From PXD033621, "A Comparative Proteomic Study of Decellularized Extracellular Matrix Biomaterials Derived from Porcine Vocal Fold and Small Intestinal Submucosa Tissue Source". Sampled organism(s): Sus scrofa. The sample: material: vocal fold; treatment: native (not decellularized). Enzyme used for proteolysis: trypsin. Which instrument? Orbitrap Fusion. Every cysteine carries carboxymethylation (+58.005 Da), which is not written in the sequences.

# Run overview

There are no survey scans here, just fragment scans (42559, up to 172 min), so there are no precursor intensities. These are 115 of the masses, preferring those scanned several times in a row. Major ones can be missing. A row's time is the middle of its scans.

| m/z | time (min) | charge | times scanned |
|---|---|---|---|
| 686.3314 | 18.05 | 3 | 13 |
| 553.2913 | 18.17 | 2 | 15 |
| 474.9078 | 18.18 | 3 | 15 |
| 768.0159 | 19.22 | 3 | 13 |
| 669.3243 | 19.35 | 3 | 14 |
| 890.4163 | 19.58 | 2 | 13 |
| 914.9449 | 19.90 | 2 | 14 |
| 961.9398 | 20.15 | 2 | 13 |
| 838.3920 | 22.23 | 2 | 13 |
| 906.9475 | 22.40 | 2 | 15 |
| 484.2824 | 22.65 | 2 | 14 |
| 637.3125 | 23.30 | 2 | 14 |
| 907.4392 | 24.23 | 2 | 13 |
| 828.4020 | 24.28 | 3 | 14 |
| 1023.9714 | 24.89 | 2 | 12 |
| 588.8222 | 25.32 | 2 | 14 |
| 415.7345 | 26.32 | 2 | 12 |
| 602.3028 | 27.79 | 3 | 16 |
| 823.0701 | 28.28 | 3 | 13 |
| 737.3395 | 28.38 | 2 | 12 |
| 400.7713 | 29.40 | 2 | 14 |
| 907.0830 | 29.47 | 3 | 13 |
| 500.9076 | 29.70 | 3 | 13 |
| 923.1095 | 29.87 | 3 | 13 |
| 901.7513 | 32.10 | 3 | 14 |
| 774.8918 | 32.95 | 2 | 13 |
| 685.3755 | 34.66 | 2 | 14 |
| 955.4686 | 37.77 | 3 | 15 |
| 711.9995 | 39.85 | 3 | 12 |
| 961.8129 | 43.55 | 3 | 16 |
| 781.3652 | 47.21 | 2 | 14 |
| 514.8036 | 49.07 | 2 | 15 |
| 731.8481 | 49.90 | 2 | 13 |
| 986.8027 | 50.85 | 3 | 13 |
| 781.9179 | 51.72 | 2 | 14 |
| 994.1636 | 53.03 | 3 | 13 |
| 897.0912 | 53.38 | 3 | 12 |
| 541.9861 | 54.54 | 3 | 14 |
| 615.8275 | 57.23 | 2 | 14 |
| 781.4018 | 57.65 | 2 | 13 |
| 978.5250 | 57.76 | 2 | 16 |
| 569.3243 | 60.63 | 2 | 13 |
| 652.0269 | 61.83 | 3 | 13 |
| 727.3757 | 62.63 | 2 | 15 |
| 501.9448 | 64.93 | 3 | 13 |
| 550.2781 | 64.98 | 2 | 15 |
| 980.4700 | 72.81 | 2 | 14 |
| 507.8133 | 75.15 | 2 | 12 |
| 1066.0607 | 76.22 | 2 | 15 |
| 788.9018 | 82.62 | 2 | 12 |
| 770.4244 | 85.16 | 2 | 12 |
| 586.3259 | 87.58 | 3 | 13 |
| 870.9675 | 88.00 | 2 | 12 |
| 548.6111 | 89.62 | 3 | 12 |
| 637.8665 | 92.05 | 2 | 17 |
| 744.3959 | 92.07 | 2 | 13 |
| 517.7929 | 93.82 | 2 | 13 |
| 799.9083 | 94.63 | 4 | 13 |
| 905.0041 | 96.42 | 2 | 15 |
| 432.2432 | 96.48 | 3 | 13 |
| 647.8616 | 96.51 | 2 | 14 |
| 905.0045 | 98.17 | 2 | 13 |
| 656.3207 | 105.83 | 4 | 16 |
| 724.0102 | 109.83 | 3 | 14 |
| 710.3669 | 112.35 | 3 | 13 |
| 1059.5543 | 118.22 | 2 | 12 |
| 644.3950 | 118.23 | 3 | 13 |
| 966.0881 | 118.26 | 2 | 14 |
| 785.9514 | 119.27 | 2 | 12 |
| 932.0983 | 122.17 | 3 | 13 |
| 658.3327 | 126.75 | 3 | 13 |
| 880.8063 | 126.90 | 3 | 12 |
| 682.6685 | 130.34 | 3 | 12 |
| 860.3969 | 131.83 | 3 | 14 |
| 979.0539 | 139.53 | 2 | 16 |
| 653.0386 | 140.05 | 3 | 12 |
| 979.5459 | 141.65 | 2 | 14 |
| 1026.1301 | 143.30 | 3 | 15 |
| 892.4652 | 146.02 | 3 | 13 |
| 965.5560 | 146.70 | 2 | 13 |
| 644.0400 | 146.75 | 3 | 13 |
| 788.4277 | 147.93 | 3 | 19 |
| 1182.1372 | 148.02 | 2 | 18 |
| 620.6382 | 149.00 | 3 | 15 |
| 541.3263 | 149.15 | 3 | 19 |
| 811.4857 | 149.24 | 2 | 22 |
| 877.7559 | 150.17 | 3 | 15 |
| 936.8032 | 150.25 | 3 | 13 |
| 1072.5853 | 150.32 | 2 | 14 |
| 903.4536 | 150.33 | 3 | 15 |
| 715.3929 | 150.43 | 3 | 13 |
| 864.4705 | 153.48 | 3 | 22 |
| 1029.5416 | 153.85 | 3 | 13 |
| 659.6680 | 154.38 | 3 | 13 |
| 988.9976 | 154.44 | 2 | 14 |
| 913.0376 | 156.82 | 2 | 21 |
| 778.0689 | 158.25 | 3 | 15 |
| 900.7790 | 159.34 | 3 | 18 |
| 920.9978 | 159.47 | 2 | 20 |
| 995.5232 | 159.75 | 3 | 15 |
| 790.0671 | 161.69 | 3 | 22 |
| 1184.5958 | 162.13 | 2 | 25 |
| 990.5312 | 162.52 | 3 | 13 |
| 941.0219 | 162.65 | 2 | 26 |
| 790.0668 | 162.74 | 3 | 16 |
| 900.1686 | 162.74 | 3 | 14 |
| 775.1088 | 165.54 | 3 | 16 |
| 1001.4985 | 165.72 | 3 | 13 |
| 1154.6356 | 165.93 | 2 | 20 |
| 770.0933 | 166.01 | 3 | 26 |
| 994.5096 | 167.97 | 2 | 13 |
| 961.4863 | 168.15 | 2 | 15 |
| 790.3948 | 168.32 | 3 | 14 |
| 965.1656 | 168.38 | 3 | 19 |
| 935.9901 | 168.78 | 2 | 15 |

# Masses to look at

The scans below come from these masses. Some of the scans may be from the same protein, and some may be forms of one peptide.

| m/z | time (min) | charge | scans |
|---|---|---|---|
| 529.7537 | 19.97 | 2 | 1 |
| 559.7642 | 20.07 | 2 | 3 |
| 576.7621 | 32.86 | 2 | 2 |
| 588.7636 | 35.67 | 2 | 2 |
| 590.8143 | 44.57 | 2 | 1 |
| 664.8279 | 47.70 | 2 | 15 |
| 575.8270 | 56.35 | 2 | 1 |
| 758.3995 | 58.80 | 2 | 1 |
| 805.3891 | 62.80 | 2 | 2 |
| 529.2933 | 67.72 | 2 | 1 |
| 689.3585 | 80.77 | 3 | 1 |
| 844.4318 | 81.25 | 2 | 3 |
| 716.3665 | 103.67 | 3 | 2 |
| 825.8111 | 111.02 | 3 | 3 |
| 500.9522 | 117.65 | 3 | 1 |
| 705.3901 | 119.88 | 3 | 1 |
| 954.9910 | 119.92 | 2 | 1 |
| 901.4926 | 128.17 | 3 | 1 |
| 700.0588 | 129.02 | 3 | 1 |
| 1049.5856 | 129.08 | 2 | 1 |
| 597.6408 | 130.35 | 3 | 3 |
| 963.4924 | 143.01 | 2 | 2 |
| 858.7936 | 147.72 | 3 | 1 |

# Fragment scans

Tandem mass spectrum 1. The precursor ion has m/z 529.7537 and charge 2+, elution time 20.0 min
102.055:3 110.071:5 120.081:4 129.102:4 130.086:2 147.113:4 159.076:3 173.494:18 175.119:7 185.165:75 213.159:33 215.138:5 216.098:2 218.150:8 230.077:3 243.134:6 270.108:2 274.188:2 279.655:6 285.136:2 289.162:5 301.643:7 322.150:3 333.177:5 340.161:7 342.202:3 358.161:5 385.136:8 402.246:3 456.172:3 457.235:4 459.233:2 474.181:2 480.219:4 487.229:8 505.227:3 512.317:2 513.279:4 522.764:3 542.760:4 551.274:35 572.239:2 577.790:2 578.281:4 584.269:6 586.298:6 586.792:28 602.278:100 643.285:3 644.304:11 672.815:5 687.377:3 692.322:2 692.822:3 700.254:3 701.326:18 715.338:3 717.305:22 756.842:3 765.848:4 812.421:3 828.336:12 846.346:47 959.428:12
Peak labels: 147.113 y_1+ +K | 218.150 y_2+ +A | 333.177 y_3+ +D | 505.227 y_5+ +GD | 602.278 y_6+ +P | 301.643 y_6++ | 717.305 y_7+ +D | 846.346 y_8+ +E | 959.428 y_9+ +L | 480.219 y_9++ | 213.159 b_2+ +VL | 342.202 b_3+ +E | 129.102 y_1-H2O+ | 130.086 y_1-NH3+ | 584.269 y_6-H2O+ | 828.336 y_8-H2O+ | 185.165 a_2+ | 215.138 int. LE-CO | 243.134 int. LE | 270.108 int. DPG | 358.161 int. LED | 385.136 int. DPGD | 456.172 int. PGDDA | 102.055 imm. E
Match: VLEDPGDDAK [firm]
From: Plectin (A0A480IPA8)

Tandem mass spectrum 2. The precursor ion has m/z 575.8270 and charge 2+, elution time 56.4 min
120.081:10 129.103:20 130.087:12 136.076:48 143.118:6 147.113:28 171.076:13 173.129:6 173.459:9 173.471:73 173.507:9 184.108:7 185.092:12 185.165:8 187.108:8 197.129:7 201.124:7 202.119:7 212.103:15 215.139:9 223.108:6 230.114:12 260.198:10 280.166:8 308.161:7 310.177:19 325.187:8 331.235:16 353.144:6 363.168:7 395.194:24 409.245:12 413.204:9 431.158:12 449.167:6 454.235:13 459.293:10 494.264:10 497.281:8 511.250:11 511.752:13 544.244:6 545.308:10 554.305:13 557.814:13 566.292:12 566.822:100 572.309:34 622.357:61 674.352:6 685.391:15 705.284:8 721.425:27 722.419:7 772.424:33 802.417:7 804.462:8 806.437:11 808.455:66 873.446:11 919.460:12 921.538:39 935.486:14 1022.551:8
Peak labels: 147.113 y_1+ +K | 260.198 y_2+ +L | 331.235 y_3+ +A | 459.293 y_4+ +Q | 622.357 y_5+ +Y | 721.425 y_6+ +V | 808.455 y_7+ +S | 921.538 y_8+ +L | 230.114 b_2+ +QT | 129.103 y_1-H2O+ | 130.087 y_1-NH3+ | 212.103 b_2-H2O+ | 325.187 b_3-H2O+ | 413.204 b_4-NH3+ | 674.352 b_6-H2O+ | 802.417 b_7-H2O+ | 873.446 b_8-H2O+ | 202.119 a_2+ | 566.822 precursor-H2O++ | 173.129 int. LS-CO | 187.108 int. SV | 197.129 int. TL-H2O | 201.124 int. LS | 215.139 int. TL | 363.168 int. YQA | 136.076 imm. Y
Match: QTLSVYQALK [firm]
From: Plectin (A0A480IPA8)
Looks chimeric with: ESYSIYVYK, charge 2, m/z 576.28; its peaks: 310.177 y_2+ | 409.245 y_3+ | 572.309 y_4+ | 685.391 y_5+ | 772.424 y_6+ | 935.486 y_7+

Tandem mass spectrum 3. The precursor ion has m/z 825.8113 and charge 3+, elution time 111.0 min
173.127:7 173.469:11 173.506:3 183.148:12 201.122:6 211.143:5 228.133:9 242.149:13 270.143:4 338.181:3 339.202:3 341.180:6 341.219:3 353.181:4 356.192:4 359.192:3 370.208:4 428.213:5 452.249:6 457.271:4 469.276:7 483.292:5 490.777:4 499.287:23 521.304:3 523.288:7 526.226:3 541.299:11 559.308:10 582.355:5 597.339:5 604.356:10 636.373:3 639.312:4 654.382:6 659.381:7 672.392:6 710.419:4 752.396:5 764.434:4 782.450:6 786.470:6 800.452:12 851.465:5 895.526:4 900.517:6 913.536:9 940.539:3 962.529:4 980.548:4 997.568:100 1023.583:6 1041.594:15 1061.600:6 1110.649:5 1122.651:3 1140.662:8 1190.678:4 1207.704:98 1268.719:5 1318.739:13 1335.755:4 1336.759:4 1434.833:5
Peak labels: 786.470 y_7+ | 900.517 y_8+ +N | 997.568 y_9+ +P | 499.287 y_9++ | 1110.649 y_10+ +L | 1207.704 y_11+ +P | 604.356 y_11++ | 1335.755 y_12+ +Q | 1434.833 y_13+ +V | 201.122 b_2+ +VT | 359.192 b_4+ +SA | 559.308 b_6+ +SI | 672.392 b_7+ +L | 800.452 b_8+ +Q | 913.536 b_9+ +L | 1041.594 b_10+ +Q | 1140.662 b_11+ +V | 1268.719 b_12+ +Q | 980.548 y_9-NH3+ | 490.777 y_9-NH3++ | 1190.678 y_11-NH3+ | 1318.739 y_12-NH3+ | 659.381 y_12-H2O++ | 270.143 b_3-H2O+ | 341.180 b_4-H2O+ | 428.213 b_5-H2O+ | 541.299 b_6-H2O+ | 654.382 b_7-H2O+ | 895.526 b_9-H2O+ | 1023.583 b_10-H2O+ | 1122.651 b_11-H2O+ | 173.127 a_2+ | 183.148 int. PL-CO | 211.143 int. PL | 228.133 int. QV | 242.149 int. LQ | 339.202 int. QPL | 341.219 int. LQV | 356.192 int. QVQ | 370.208 int. QLQ | 469.276 int. QLQV | 483.292 int. LQLQ | 526.226 int. PNGQE | 639.312 int. PNGQEL | 1336.759 y_12+ isotope
Match: VTSASILQLQVQPLPNGQELLVK [firm]
From: BPI fold containing family B member 1 (BPIFB1, A0A8D1KXC5)

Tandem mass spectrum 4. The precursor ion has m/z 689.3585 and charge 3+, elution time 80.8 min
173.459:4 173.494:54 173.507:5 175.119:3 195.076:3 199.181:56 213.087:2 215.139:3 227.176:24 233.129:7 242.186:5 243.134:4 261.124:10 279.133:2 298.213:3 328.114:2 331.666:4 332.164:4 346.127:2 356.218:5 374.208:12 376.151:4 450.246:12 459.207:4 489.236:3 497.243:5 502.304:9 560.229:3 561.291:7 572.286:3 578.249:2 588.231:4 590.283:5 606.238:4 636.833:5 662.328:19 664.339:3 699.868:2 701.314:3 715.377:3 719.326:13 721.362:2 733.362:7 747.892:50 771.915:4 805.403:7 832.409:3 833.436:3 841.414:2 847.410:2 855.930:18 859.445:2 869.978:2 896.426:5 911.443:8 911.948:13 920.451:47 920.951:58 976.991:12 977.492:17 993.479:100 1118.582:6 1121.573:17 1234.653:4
Peak labels: 175.119 y_1+ +R | 450.246 y_3+ +FQ | 662.328 y_5+ +PD | 331.666 y_5++ | 733.362 y_6+ +A | 896.426 y_7+ +Y | 993.479 y_8+ +P | 497.243 y_8++ | 1121.573 y_9+ +K | 561.291 y_9++ | 1234.653 y_10+ +L | 747.892 y_12++ +PY | 805.403 y_13++ +D | 855.930 y_14++ +T | 920.451 y_15++ +E | 976.991 y_16++ +L | 227.176 b_2+ +LL | 356.218 b_3+ +E | 832.409 b_7+ | 847.410 y_14-NH3++ | 911.443 y_15-H2O++ | 199.181 a_2+ | 213.087 int. DP | 215.139 int. LE-CO | 233.129 int. PY-CO | 242.186 int. LK | 243.134 int. LE | 261.124 int. PY | 328.114 int. ETD-H2O | 346.127 int. ETD | 374.208 int. PYL | 376.151 int. DPY | 459.207 int. LETD | 489.236 int. DPYL | 502.304 int. PYLK | 911.948 y_15-H2O++ isotope | 920.951 y_15++ isotope | 977.492 y_16++ isotope
Match: LLETDPYLKPYAPDFQR [firm]
From: 1,4-alpha-glucan-branching enzyme (GBE1, A0A4X1UK09)

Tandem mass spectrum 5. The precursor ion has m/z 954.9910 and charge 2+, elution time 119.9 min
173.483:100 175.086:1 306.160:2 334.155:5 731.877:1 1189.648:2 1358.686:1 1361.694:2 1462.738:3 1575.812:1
Peak labels: 1189.648 y_11+ | 1361.694 y_13+ +N[Deamidated]G | 1462.738 y_14+ +T | 731.877 y_14++ | 1575.812 y_15+ +I | 334.155 b_2+ +FW | 306.160 a_2+
Match: FWITN[Deamidated]GPDADVLVVYAK [good]
From: Isovaleryl-CoA dehydrogenase, mitochondrial (KNSTRN, A0A8D1RIZ9)

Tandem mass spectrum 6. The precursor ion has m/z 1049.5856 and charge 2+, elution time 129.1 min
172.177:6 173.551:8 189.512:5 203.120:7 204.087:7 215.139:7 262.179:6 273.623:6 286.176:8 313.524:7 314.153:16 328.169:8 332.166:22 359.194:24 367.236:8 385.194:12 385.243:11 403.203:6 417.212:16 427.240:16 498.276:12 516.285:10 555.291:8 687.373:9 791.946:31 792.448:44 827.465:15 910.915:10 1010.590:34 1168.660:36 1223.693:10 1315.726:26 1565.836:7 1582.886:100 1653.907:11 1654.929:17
Peak labels: 359.194 y_3+ +PDK | 687.373 y_6+ +NTL | 1010.590 y_9+ +PLL | 1168.660 y_11+ +GT | 1315.726 y_12+ +F | 1582.886 y_15+ +PGL | 791.946 y_15++ | 827.465 y_16++ +A | 332.166 b_3+ +VMT | 516.285 b_5+ +IA | 314.153 b_3-H2O+ | 427.240 b_4-H2O+ | 498.276 b_5-H2O+ | 203.120 a_2+ | 215.139 int. TI | 286.176 int. TIA | 792.448 y_15++ isotope
Match: VMTIAPGLFGTPLLNTLPDK [good]
From: 3-hydroxyacyl-CoA dehydrogenase type-2 (HSD17B10, A0A8D1WB63)

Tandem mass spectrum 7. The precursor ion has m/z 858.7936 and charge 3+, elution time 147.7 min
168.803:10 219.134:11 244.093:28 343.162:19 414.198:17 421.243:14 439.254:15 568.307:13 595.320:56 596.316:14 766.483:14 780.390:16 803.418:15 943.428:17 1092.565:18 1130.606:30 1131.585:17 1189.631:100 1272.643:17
Peak labels: 1092.565 y_9+ | 1189.631 y_10+ +P | 595.320 y_10++ | 244.093 b_2+ +DQ | 343.162 b_3+ +V | 414.198 b_4+ +A | 803.418 b_7+ +YLI | 1272.643 b_11+
Match: DQVAYLIQQNVIPPFCNLLTVK [good]
From: Importin subunit alpha (KPNA4, A0A8D1A1G7)

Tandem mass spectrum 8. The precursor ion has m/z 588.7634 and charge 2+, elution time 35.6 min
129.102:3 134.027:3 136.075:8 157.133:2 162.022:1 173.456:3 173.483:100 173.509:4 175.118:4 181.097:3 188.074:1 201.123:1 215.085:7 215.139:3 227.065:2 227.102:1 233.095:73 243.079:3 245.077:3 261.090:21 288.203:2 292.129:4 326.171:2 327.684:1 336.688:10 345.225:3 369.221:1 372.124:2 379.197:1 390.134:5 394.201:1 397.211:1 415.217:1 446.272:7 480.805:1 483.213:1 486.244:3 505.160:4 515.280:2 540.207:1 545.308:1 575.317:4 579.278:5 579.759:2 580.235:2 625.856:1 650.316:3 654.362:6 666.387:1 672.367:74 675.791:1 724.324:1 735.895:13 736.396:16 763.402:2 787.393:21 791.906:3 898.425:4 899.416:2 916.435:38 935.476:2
Peak labels: 175.118 y_1+ +R | 288.203 y_2+ +L | 345.225 y_3+ +G | 446.272 y_4+ +T | 575.317 y_5+ +E | 672.367 y_6+ +P | 336.688 y_6++ | 787.393 y_7+ +D | 394.201 y_7++ | 916.435 y_8+ +E | 261.090 b_2+ +CV | 390.134 b_3+ +E | 505.160 b_4+ +D | 654.362 y_6-H2O+ | 327.684 y_6-H2O++ | 898.425 y_8-H2O+ | 899.416 y_8-NH3+ | 243.079 b_2-H2O+ | 372.124 b_3-H2O+ | 134.027 a_1+ | 233.095 a_2+ | 579.759 precursor-H2O++ | 227.065 int. ED-H2O | 227.102 int. PE | 245.077 int. ED
Match: CVEDPETGLR [firm]
From: Plectin (A0A480IPA8)

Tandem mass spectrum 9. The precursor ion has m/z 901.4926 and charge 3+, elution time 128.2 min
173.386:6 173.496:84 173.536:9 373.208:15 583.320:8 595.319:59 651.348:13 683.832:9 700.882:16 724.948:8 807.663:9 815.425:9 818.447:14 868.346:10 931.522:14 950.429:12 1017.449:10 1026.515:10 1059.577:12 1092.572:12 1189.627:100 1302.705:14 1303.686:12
Against scan 7, this peptide measures about 128.10 Da heavier. Recurring here: that scan's y_9+, y_10+ and y_10++. Shifted by that mass: that scan's b_7+ to 931.522 (b_8+ here).
Peak labels: 1092.572 y_9+ | 1189.627 y_10+ +P | 595.319 y_10++ | 1302.705 y_11+ +I | 818.447 b_7+ | 931.522 b_8+ +I | 1059.577 b_9+ +Q | 651.348 b_11++ +QN | 700.882 b_12++ +V
Match: KDQVAYLIQQNVIPPFCNLLTVK [good]
From: Importin subunit alpha (KPNA4, A0A8D1A1G7)

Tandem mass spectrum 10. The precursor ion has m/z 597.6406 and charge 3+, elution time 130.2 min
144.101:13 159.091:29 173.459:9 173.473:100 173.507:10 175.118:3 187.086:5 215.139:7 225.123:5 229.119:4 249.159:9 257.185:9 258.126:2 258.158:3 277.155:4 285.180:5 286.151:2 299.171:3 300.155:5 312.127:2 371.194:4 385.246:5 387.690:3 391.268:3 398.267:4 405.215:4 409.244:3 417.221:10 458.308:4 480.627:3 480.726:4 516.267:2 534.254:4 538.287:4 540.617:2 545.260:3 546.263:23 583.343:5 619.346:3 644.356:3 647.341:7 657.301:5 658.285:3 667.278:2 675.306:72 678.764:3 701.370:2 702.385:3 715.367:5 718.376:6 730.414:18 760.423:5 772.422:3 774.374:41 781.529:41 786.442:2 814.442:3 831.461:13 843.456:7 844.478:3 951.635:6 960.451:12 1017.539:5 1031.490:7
Peak labels: 175.118 y_1+ +R | 417.221 y_3+ +NQ | 546.263 y_4+ +E | 675.306 y_5+ +E | 774.374 y_6+ +V | 387.690 y_6++ | 960.451 y_7+ +W | 480.726 y_7++ | 1031.490 y_8+ +A | 277.155 b_2+ +YL | 405.215 b_3+ +Q | 534.254 b_4+ +E | 647.341 b_5+ +L | 760.423 b_6+ +L | 831.461 b_7+ +A | 1017.539 b_8+ +W | 286.151 y_2-NH3+ | 657.301 y_5-H2O+ | 658.285 y_5-NH3+ | 814.442 b_7-NH3+ | 249.159 a_2+ | 619.346 a_5+ | 229.119 int. VE | 258.126 int. AW | 371.194 int. LQE | 159.091 imm. W
Match: YLQELLAWVEENQR [firm]
From: Plectin (A0A480IPA8)

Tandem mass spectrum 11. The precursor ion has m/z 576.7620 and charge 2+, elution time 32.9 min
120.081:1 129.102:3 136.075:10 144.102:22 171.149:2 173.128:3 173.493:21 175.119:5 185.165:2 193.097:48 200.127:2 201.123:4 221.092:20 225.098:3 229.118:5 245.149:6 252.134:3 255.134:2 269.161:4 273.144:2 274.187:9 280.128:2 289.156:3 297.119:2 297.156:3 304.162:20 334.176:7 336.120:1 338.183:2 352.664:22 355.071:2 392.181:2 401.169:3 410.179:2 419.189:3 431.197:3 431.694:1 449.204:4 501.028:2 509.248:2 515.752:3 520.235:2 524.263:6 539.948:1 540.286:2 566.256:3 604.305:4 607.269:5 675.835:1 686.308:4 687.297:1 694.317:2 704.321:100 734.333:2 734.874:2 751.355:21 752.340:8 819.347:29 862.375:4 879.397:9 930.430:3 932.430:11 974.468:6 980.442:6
Peak labels: 175.119 y_1+ +R | 304.162 y_2+ +E | 419.189 y_3+ +D | 520.235 y_4+ +T | 607.269 y_5+ +S | 704.321 y_6+ +P | 352.664 y_6++ | 819.347 y_7+ +D | 410.179 y_7++ | 932.430 y_8+ +L | 221.092 b_2+ +GY | 334.176 b_3+ +L | 449.204 b_4+ +D | 734.333 b_7+ +PST | 686.308 y_6-H2O+ | 687.297 y_6-NH3+ | 401.169 y_7-H2O++ | 431.197 b_4-H2O+ | 193.097 a_2+ | 201.123 int. LD-CO | 229.118 int. LD | 392.181 int. YLD | 136.075 imm. Y
Match: GYLDPSTDER [firm]
From: Plectin (A0A480IPA8)

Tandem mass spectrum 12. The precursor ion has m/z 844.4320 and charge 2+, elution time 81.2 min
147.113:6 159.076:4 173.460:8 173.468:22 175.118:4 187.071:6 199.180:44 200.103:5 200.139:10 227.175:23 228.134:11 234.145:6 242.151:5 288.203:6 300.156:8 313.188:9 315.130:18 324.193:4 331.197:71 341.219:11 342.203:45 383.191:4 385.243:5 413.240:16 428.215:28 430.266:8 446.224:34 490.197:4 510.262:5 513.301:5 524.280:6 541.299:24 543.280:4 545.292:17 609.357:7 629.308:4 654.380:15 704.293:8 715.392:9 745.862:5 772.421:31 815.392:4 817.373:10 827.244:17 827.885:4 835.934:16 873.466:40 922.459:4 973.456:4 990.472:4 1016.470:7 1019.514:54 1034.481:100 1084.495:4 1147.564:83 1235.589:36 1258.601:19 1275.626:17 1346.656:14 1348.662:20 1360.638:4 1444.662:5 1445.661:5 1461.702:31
Peak labels: 147.113 y_1+ +K | 234.145 y_2+ +S | 331.197 y_3+ +P | 446.224 y_4+ +D | 545.292 y_5+ +V | 715.392 y_7+ +GI | 772.421 y_8+ +G | 873.466 y_9+ +T | 1034.481 y_10+ +C | 1147.564 y_11+ +L | 1275.626 y_12+ +Q | 1346.656 y_13+ +A | 1461.702 y_14+ +D | 227.175 b_2+ +LL | 342.203 b_3+ +D | 413.240 b_4+ +A | 541.299 b_5+ +Q | 654.380 b_6+ +L | 815.392 b_7+ +C | 973.456 b_9+ +TG | 313.188 y_3-H2O+ | 428.215 y_4-H2O+ | 1016.470 y_10-H2O+ | 1258.601 y_12-NH3+ | 629.308 y_12-H2O++ | 1444.662 y_14-NH3+ | 324.193 b_3-H2O+ | 199.180 a_2+ | 385.243 a_4+ | 513.301 a_5+ | 159.076 int. TG | 187.071 int. DA | 200.103 int. AQ | 228.134 int. GGI | 242.151 int. QL | 300.156 int. LDA | 315.130 int. DAQ | 1445.661 y_14-NH3+ isotope
Match: LLDAQLCTGGIVDPSK [firm]
From: Plectin (A0A480IPA8)

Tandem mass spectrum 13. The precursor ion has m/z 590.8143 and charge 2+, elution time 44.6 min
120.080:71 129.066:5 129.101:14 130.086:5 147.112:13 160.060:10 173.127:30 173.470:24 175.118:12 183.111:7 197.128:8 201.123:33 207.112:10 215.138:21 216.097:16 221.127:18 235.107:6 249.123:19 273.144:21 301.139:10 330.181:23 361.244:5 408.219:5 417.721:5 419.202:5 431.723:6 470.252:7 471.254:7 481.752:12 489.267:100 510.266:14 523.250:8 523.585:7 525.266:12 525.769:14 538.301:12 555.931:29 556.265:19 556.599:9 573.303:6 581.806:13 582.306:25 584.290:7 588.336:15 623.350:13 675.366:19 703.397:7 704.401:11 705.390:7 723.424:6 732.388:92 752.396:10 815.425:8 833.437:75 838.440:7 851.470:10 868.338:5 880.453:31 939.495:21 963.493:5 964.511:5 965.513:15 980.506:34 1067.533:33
Peak labels: 147.112 y_1+ +K | 489.267 y_5+ | 588.336 y_6+ +V | 675.366 y_7+ +S | 732.388 y_8+ +G | 833.437 y_9+ +T | 980.506 y_10+ +F | 1067.533 y_11+ +S | 201.123 b_2+ +IS | 129.101 y_1-H2O+ | 130.086 y_1-NH3+ | 471.254 y_5-H2O+ | 815.425 y_9-H2O+ | 408.219 y_9-H2O++ | 481.752 y_10-H2O++ | 525.266 y_11-H2O++ | 183.111 b_2-H2O+ | 330.181 b_3-H2O+ | 173.127 a_2+ | 581.806 precursor-H2O++ | 582.306 precursor-NH3++ | 197.128 int. VP | 207.112 int. SF-CO | 221.127 int. FT-CO | 235.107 int. SF | 249.123 int. FT | 120.080 imm. F | 525.769 y_11-H2O++ isotope
Match: ISFTGSVPTGSK [firm]
From: 4-trimethylaminobutyraldehyde dehydrogenase (ALDH9A1, Q29228)

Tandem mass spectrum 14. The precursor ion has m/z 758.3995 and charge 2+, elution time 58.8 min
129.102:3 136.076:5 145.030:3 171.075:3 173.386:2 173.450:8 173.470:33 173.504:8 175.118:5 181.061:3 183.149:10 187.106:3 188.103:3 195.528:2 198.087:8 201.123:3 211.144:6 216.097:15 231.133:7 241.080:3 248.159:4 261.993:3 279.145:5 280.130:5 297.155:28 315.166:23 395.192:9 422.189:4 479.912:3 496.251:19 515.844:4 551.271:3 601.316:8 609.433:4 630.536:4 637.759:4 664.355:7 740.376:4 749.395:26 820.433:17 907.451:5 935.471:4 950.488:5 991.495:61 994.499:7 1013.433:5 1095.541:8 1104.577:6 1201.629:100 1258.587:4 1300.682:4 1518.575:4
Peak labels: 248.159 y_2+ +TK | 551.271 y_5+ +SSE | 664.355 y_6+ +L | 991.495 y_9+ +PTE | 496.251 y_9++ | 1104.577 y_10+ +L | 1201.629 y_11+ +P | 601.316 y_11++ | 1300.682 y_12+ +V | 216.097 b_2+ +QS | 315.166 b_3+ +V | 129.102 y_1-H2O+ | 231.133 y_2-NH3+ | 198.087 b_2-H2O+ | 297.155 b_3-H2O+ | 395.192 b_4-NH3+ | 188.103 a_2+ | 749.395 precursor-H2O++ | 183.149 int. PL-CO | 187.106 int. SV | 201.123 int. LS | 211.144 int. PL
Match: QSVPLPTELSSETK [firm]
From: MICOS complex subunit (A0A8D0MIB2)

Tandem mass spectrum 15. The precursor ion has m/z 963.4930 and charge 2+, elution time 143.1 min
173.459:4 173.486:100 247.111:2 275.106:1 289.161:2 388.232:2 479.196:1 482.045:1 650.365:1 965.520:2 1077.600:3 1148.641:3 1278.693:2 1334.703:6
Peak labels: 289.161 y_3+ +GGR | 388.232 y_4+ +V | 650.365 y_6+ +YV | 1077.600 y_10+ | 1148.641 y_11+ +A | 1334.703 y_13+ +GE | 275.106 b_2+ +CL | 479.196 b_4+ +FG | 247.111 a_2+
Match: CLFGLGEALNSIYVVGGR [good]
From: BTB domain-containing protein (A0A8D1K378)

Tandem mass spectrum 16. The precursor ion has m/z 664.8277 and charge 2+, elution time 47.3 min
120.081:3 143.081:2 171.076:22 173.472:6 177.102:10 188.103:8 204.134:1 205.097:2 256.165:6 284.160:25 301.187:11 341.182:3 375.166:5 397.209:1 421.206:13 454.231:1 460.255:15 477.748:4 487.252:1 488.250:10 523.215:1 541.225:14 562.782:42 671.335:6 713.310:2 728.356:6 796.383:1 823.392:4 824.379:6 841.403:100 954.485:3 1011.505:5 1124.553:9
Peak labels: none
Match: not identified

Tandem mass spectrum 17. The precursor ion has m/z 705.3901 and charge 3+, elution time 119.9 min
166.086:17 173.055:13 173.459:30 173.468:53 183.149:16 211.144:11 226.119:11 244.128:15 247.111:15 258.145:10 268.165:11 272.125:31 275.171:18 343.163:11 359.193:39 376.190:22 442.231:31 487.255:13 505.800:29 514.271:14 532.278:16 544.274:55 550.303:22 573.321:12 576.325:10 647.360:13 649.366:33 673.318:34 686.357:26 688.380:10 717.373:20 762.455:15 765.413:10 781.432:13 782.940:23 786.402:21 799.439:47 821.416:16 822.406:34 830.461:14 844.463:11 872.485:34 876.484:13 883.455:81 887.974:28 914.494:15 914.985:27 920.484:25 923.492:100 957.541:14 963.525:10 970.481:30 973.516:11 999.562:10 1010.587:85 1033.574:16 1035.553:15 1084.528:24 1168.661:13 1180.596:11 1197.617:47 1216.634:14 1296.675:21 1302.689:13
Relative to scan 6, the neutral mass is about 15.99 Da heavier. Shared peaks include that scan's y_3+, y_9+ and y_11+. Shifted by that mass: scan 6's b_5+ to 532.278.
Peak labels: 359.193 y_3+ +PDK | 573.321 y_5+ +TL | 1010.587 y_9+ | 505.800 y_9++ | 1168.661 y_11+ +GT | 247.111 b_2+ +VM[Oxidation] | 532.278 b_5+ +TIA | 686.357 b_7+ +PG | 799.439 b_8+ +L | 244.128 y_2-H2O+ | 576.325 y_11-NH3++ | 649.366 y_12-H2O++ | 782.940 y_15-H2O++ | 514.271 b_5-H2O+ | 781.432 b_8-H2O+ | 226.119 int. APG | 268.165 int. PGL
Match: VM[Oxidation]TIAPGLFGTPLLNTLPDK [good]
From: 3-hydroxyacyl-CoA dehydrogenase type-2 (HSD17B10, A0A8D1WB63)
Looks chimeric with: DGVADILHVLNSPLEGPDQK, charge 3, m/z 706.37; its peaks: 173.055 b_2+ | 272.125 b_3+ | 275.171 y_2+ | 343.163 b_4+ | 487.255 y_4+ | 544.274 y_5+ | 673.318 y_6+ | 786.402 y_7+ | 821.416 b_8+ | 883.455 y_8+ | 920.484 b_9+ | 970.481 y_9+ | 1033.574 b_10+ | 1084.528 y_10+ | 1197.617 y_11+ | 1296.675 y_12+

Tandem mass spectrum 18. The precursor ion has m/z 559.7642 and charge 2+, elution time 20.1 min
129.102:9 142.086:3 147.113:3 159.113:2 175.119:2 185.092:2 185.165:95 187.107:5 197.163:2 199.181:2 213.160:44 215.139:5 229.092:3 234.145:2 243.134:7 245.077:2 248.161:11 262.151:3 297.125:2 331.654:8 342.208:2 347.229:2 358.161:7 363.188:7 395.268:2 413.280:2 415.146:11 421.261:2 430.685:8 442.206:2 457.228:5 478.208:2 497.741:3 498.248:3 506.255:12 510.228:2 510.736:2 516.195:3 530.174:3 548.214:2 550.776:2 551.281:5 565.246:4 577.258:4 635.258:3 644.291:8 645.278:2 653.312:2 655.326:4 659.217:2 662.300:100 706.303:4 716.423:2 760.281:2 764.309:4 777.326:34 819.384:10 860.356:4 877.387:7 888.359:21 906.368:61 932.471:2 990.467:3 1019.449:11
Peak labels: 147.113 y_1+ +K | 248.161 y_2+ +T | 363.188 y_3+ +D | 565.246 y_5+ +SD | 662.300 y_6+ +P | 331.654 y_6++ | 777.326 y_7+ +D | 906.368 y_8+ +E | 1019.449 y_9+ +L | 510.228 y_9++ | 213.160 b_2+ +VL | 457.228 b_4+ +ED | 129.102 y_1-H2O+ | 548.214 y_5-NH3+ | 644.291 y_6-H2O+ | 645.278 y_6-NH3+ | 888.359 y_8-H2O+ | 185.165 a_2+ | 185.092 int. PS | 215.139 int. LE-CO | 243.134 int. LE | 245.077 int. ED | 358.161 int. LED | 415.146 int. DPSD | 516.195 int. PSDDT
Match: VLEDPSDDTK [firm]
From: Plectin (A0A480IPA8)

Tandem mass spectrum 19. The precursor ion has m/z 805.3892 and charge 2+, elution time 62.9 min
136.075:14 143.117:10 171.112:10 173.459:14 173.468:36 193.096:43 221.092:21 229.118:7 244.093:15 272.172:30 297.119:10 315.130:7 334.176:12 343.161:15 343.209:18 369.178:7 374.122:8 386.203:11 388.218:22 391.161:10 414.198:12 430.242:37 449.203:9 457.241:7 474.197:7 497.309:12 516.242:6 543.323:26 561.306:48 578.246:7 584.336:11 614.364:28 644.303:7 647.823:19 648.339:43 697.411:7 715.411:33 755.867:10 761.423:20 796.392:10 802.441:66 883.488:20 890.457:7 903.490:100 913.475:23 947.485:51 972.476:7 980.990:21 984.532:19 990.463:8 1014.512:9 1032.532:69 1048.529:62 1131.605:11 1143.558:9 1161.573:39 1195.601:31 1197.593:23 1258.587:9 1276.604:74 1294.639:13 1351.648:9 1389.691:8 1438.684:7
Peak labels: 272.172 y_2+ +PR | 343.209 y_3+ +A | 430.242 y_4+ +S | 543.323 y_5+ +L | 614.364 y_6+ +A | 715.411 y_7+ +T | 802.441 y_8+ +S | 903.490 y_9+ +T | 1032.532 y_10+ +E | 1161.573 y_11+ +E | 1276.604 y_12+ +D | 1389.691 y_13+ +L | 221.092 b_2+ +GY | 334.176 b_3+ +L | 449.203 b_4+ +D | 578.246 b_5+ +E | 1143.558 y_11-H2O+ | 1258.587 y_12-H2O+ | 193.096 a_2+ | 229.118 int. LD | 374.122 int. DEE | 136.075 imm. Y
Match: GYLDEETSTALSAPR [firm]
From: Plectin (A0A480IPA8)

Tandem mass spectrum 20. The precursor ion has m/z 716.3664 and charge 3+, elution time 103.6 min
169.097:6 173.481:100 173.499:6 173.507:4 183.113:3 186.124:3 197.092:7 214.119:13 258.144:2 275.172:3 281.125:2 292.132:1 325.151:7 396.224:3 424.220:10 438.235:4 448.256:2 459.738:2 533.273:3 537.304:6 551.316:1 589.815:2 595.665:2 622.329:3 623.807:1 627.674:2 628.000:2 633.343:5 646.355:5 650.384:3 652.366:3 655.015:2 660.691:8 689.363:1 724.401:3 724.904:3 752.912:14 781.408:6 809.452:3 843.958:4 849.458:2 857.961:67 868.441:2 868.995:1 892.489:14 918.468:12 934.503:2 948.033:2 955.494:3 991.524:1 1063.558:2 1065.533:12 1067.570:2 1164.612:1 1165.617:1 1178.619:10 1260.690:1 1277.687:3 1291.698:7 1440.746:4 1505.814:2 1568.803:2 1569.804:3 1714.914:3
Peak labels: none
Match: unidentified

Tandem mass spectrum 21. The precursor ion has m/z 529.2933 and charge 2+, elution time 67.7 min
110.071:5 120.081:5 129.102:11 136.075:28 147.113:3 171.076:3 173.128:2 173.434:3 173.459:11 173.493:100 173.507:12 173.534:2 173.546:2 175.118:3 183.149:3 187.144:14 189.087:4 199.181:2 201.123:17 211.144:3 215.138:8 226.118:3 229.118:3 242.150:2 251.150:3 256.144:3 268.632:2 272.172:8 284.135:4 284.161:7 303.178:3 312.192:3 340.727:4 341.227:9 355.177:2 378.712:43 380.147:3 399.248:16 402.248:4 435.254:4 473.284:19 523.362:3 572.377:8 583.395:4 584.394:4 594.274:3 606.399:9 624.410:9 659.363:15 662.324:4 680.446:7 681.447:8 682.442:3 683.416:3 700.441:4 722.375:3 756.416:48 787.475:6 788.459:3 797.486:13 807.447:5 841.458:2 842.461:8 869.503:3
Peak labels: 175.118 y_1+ +R | 303.178 y_3+ +AG | 402.248 y_4+ +V | 473.284 y_5+ +A | 659.363 y_6+ +W | 756.416 y_7+ +P | 378.712 y_7++ | 869.503 y_8+ +L | 435.254 y_8++ | 189.087 b_2+ +TS | 171.076 b_2-H2O+ | 284.161 b_3-H2O+ | 242.150 int. AVA | 355.177 int. PWA
Match: TSLPWAVAGR [firm]
From: Saccharopine dehydrogenase-like oxidoreductase (SCCPDH, A0A4X1T7E3)

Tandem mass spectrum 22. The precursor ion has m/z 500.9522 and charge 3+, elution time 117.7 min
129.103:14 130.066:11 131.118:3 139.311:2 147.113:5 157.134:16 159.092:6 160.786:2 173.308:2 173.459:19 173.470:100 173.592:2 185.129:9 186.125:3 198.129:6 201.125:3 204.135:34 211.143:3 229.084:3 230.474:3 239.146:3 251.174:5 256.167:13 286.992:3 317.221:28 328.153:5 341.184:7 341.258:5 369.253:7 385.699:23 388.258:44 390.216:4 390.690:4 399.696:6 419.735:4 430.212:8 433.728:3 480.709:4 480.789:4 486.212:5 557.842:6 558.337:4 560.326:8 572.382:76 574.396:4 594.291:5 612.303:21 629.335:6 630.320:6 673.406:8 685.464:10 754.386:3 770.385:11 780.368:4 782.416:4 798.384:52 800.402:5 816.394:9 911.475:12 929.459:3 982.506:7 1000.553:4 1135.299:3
Peak labels: 147.113 y_1+ +K | 204.135 y_2+ +G | 317.221 y_3+ +I | 388.258 y_4+ +A | 251.174 y_5++ +L | 572.382 y_6+ +A | 685.464 y_7+ +L | 557.842 y_10++ +KDW | 630.320 b_6+ | 816.394 b_7+ +W | 129.103 y_1-H2O+ | 186.125 y_2-H2O+ | 612.303 b_6-H2O+ | 798.384 b_7-H2O+ | 399.696 b_7-H2O++ | 911.475 b_8-H2O+ | 982.506 b_9-H2O+ | 157.134 int. LA-CO | 185.129 int. LA | 201.125 int. SL | 256.167 int. ALA | 369.253 int. LALA | 430.212 int. KDW | 159.092 imm. W
Match: EGSLKDWLALAIGK [firm]
From: Elongation factor Ts, mitochondrial (TSFM, A0A8D1KUS8)

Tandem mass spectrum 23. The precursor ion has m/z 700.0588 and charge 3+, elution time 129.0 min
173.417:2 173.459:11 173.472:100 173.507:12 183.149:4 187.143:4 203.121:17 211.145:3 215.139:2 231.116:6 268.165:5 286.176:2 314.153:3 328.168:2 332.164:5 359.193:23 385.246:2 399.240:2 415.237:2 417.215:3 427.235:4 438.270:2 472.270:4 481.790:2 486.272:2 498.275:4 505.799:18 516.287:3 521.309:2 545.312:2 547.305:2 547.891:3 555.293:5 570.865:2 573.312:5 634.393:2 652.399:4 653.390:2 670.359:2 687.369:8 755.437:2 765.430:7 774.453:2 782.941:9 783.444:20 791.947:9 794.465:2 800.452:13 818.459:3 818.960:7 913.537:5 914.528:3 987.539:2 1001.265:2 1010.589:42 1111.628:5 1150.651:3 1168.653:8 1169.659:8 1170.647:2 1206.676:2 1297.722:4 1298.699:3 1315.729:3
The same neutral mass as scan 6, in a different charge state and at about the same time. The peaks in common include that scan's b_3+, b_5+, y_3+, y_6+, y_9+, y_11+, y_12+ and y_15++.
Peak labels: 359.193 y_3+ +PDK | 687.369 y_6+ +NTL | 800.452 y_7+ +L | 913.537 y_8+ +L | 1010.589 y_9+ +P | 505.799 y_9++ | 1111.628 y_10+ +T | 1168.653 y_11+ +G | 1315.729 y_12+ +F | 791.947 y_15++ +PGL | 231.116 b_2+ +VM | 332.164 b_3+ +T | 516.287 b_5+ +IA | 670.359 b_7+ +PG | 783.444 b_8+ +L | 987.539 b_10+ +FG | 1150.651 y_11-H2O+ | 1297.722 y_12-H2O+ | 782.941 y_15-H2O++ | 818.459 y_16-H2O++ | 818.960 y_16-NH3++ | 314.153 b_3-H2O+ | 427.235 b_4-H2O+ | 498.275 b_5-H2O+ | 765.430 b_8-H2O+ | 203.121 a_2+ | 183.149 int. PL-CO | 187.143 int. TI-CO | 211.145 int. PL | 215.139 int. TI | 268.165 int. PGL | 286.176 int. TIA | 415.237 int. PGLF | 417.215 int. MTIA | 438.270 int. PLLN | 652.399 int. PLLNTL | 1169.659 y_11+ isotope
Match: VMTIAPGLFGTPLLNTLPDK [firm]
From: 3-hydroxyacyl-CoA dehydrogenase type-2 (HSD17B10, A0A8D1WB63)

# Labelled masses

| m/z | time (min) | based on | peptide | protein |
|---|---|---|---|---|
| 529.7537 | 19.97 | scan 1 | VLEDPGDDAK | Plectin (A0A480IPA8) |
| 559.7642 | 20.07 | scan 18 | VLEDPSDDTK | Plectin (A0A480IPA8) |
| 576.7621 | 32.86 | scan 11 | GYLDPSTDER | Plectin (A0A480IPA8) |
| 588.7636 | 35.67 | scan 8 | CVEDPETGLR | Plectin (A0A480IPA8) |
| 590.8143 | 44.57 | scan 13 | ISFTGSVPTGSK | ALDH9A1 |
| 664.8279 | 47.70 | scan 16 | unknown | - |
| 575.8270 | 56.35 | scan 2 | QTLSVYQALK | Plectin (A0A480IPA8) |
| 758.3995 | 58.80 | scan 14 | QSVPLPTELSSETK | MICOS complex subunit (A0A8D0MIB2) |
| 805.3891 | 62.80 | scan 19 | GYLDEETSTALSAPR | Plectin (A0A480IPA8) |
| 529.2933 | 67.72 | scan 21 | TSLPWAVAGR | SCCPDH |
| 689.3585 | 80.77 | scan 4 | LLETDPYLKPYAPDFQR | GBE1 |
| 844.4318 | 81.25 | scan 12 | LLDAQLCTGGIVDPSK | Plectin (A0A480IPA8) |
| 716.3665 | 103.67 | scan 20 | unknown | - |
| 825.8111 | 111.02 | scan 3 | VTSASILQLQVQPLPNGQELLVK | BPIFB1 |
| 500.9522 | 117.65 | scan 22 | EGSLKDWLALAIGK | TSFM |
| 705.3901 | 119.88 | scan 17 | VM[Oxidation]TIAPGLFGTPLLNTLPDK | HSD17B10 |
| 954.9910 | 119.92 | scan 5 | FWITN[Deamidated]GPDADVLVVYAK | KNSTRN |
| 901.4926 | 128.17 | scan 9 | KDQVAYLIQQNVIPPFCNLLTVK | KPNA4 |
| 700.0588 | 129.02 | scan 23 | VMTIAPGLFGTPLLNTLPDK | HSD17B10 |
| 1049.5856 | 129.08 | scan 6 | VMTIAPGLFGTPLLNTLPDK | HSD17B10 |
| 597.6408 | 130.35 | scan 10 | YLQELLAWVEENQR | Plectin (A0A480IPA8) |
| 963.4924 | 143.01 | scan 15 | CLFGLGEALNSIYVVGGR | BTB domain-containing protein (A0A8D1K378) |
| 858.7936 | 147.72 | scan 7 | DQVAYLIQQNVIPPFCNLLTVK | KPNA4 |

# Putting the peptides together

- Scans 1, 2, 8, 10, 11, 12, 18 and 19: 8 peptides of Plectin (A0A480IPA8). These scans cover residues 508-521, 2826-2835, 2855-2864, 3117-3132, 3145-3159, 3485-3494, 3686-3695 and 3829-3838 of its 4531 residues.
- Scans 7 and 9: 2 peptides of Importin subunit alpha (KPNA4, A0A8D1A1G7). These scans cover residues 401-423 of its 521 residues.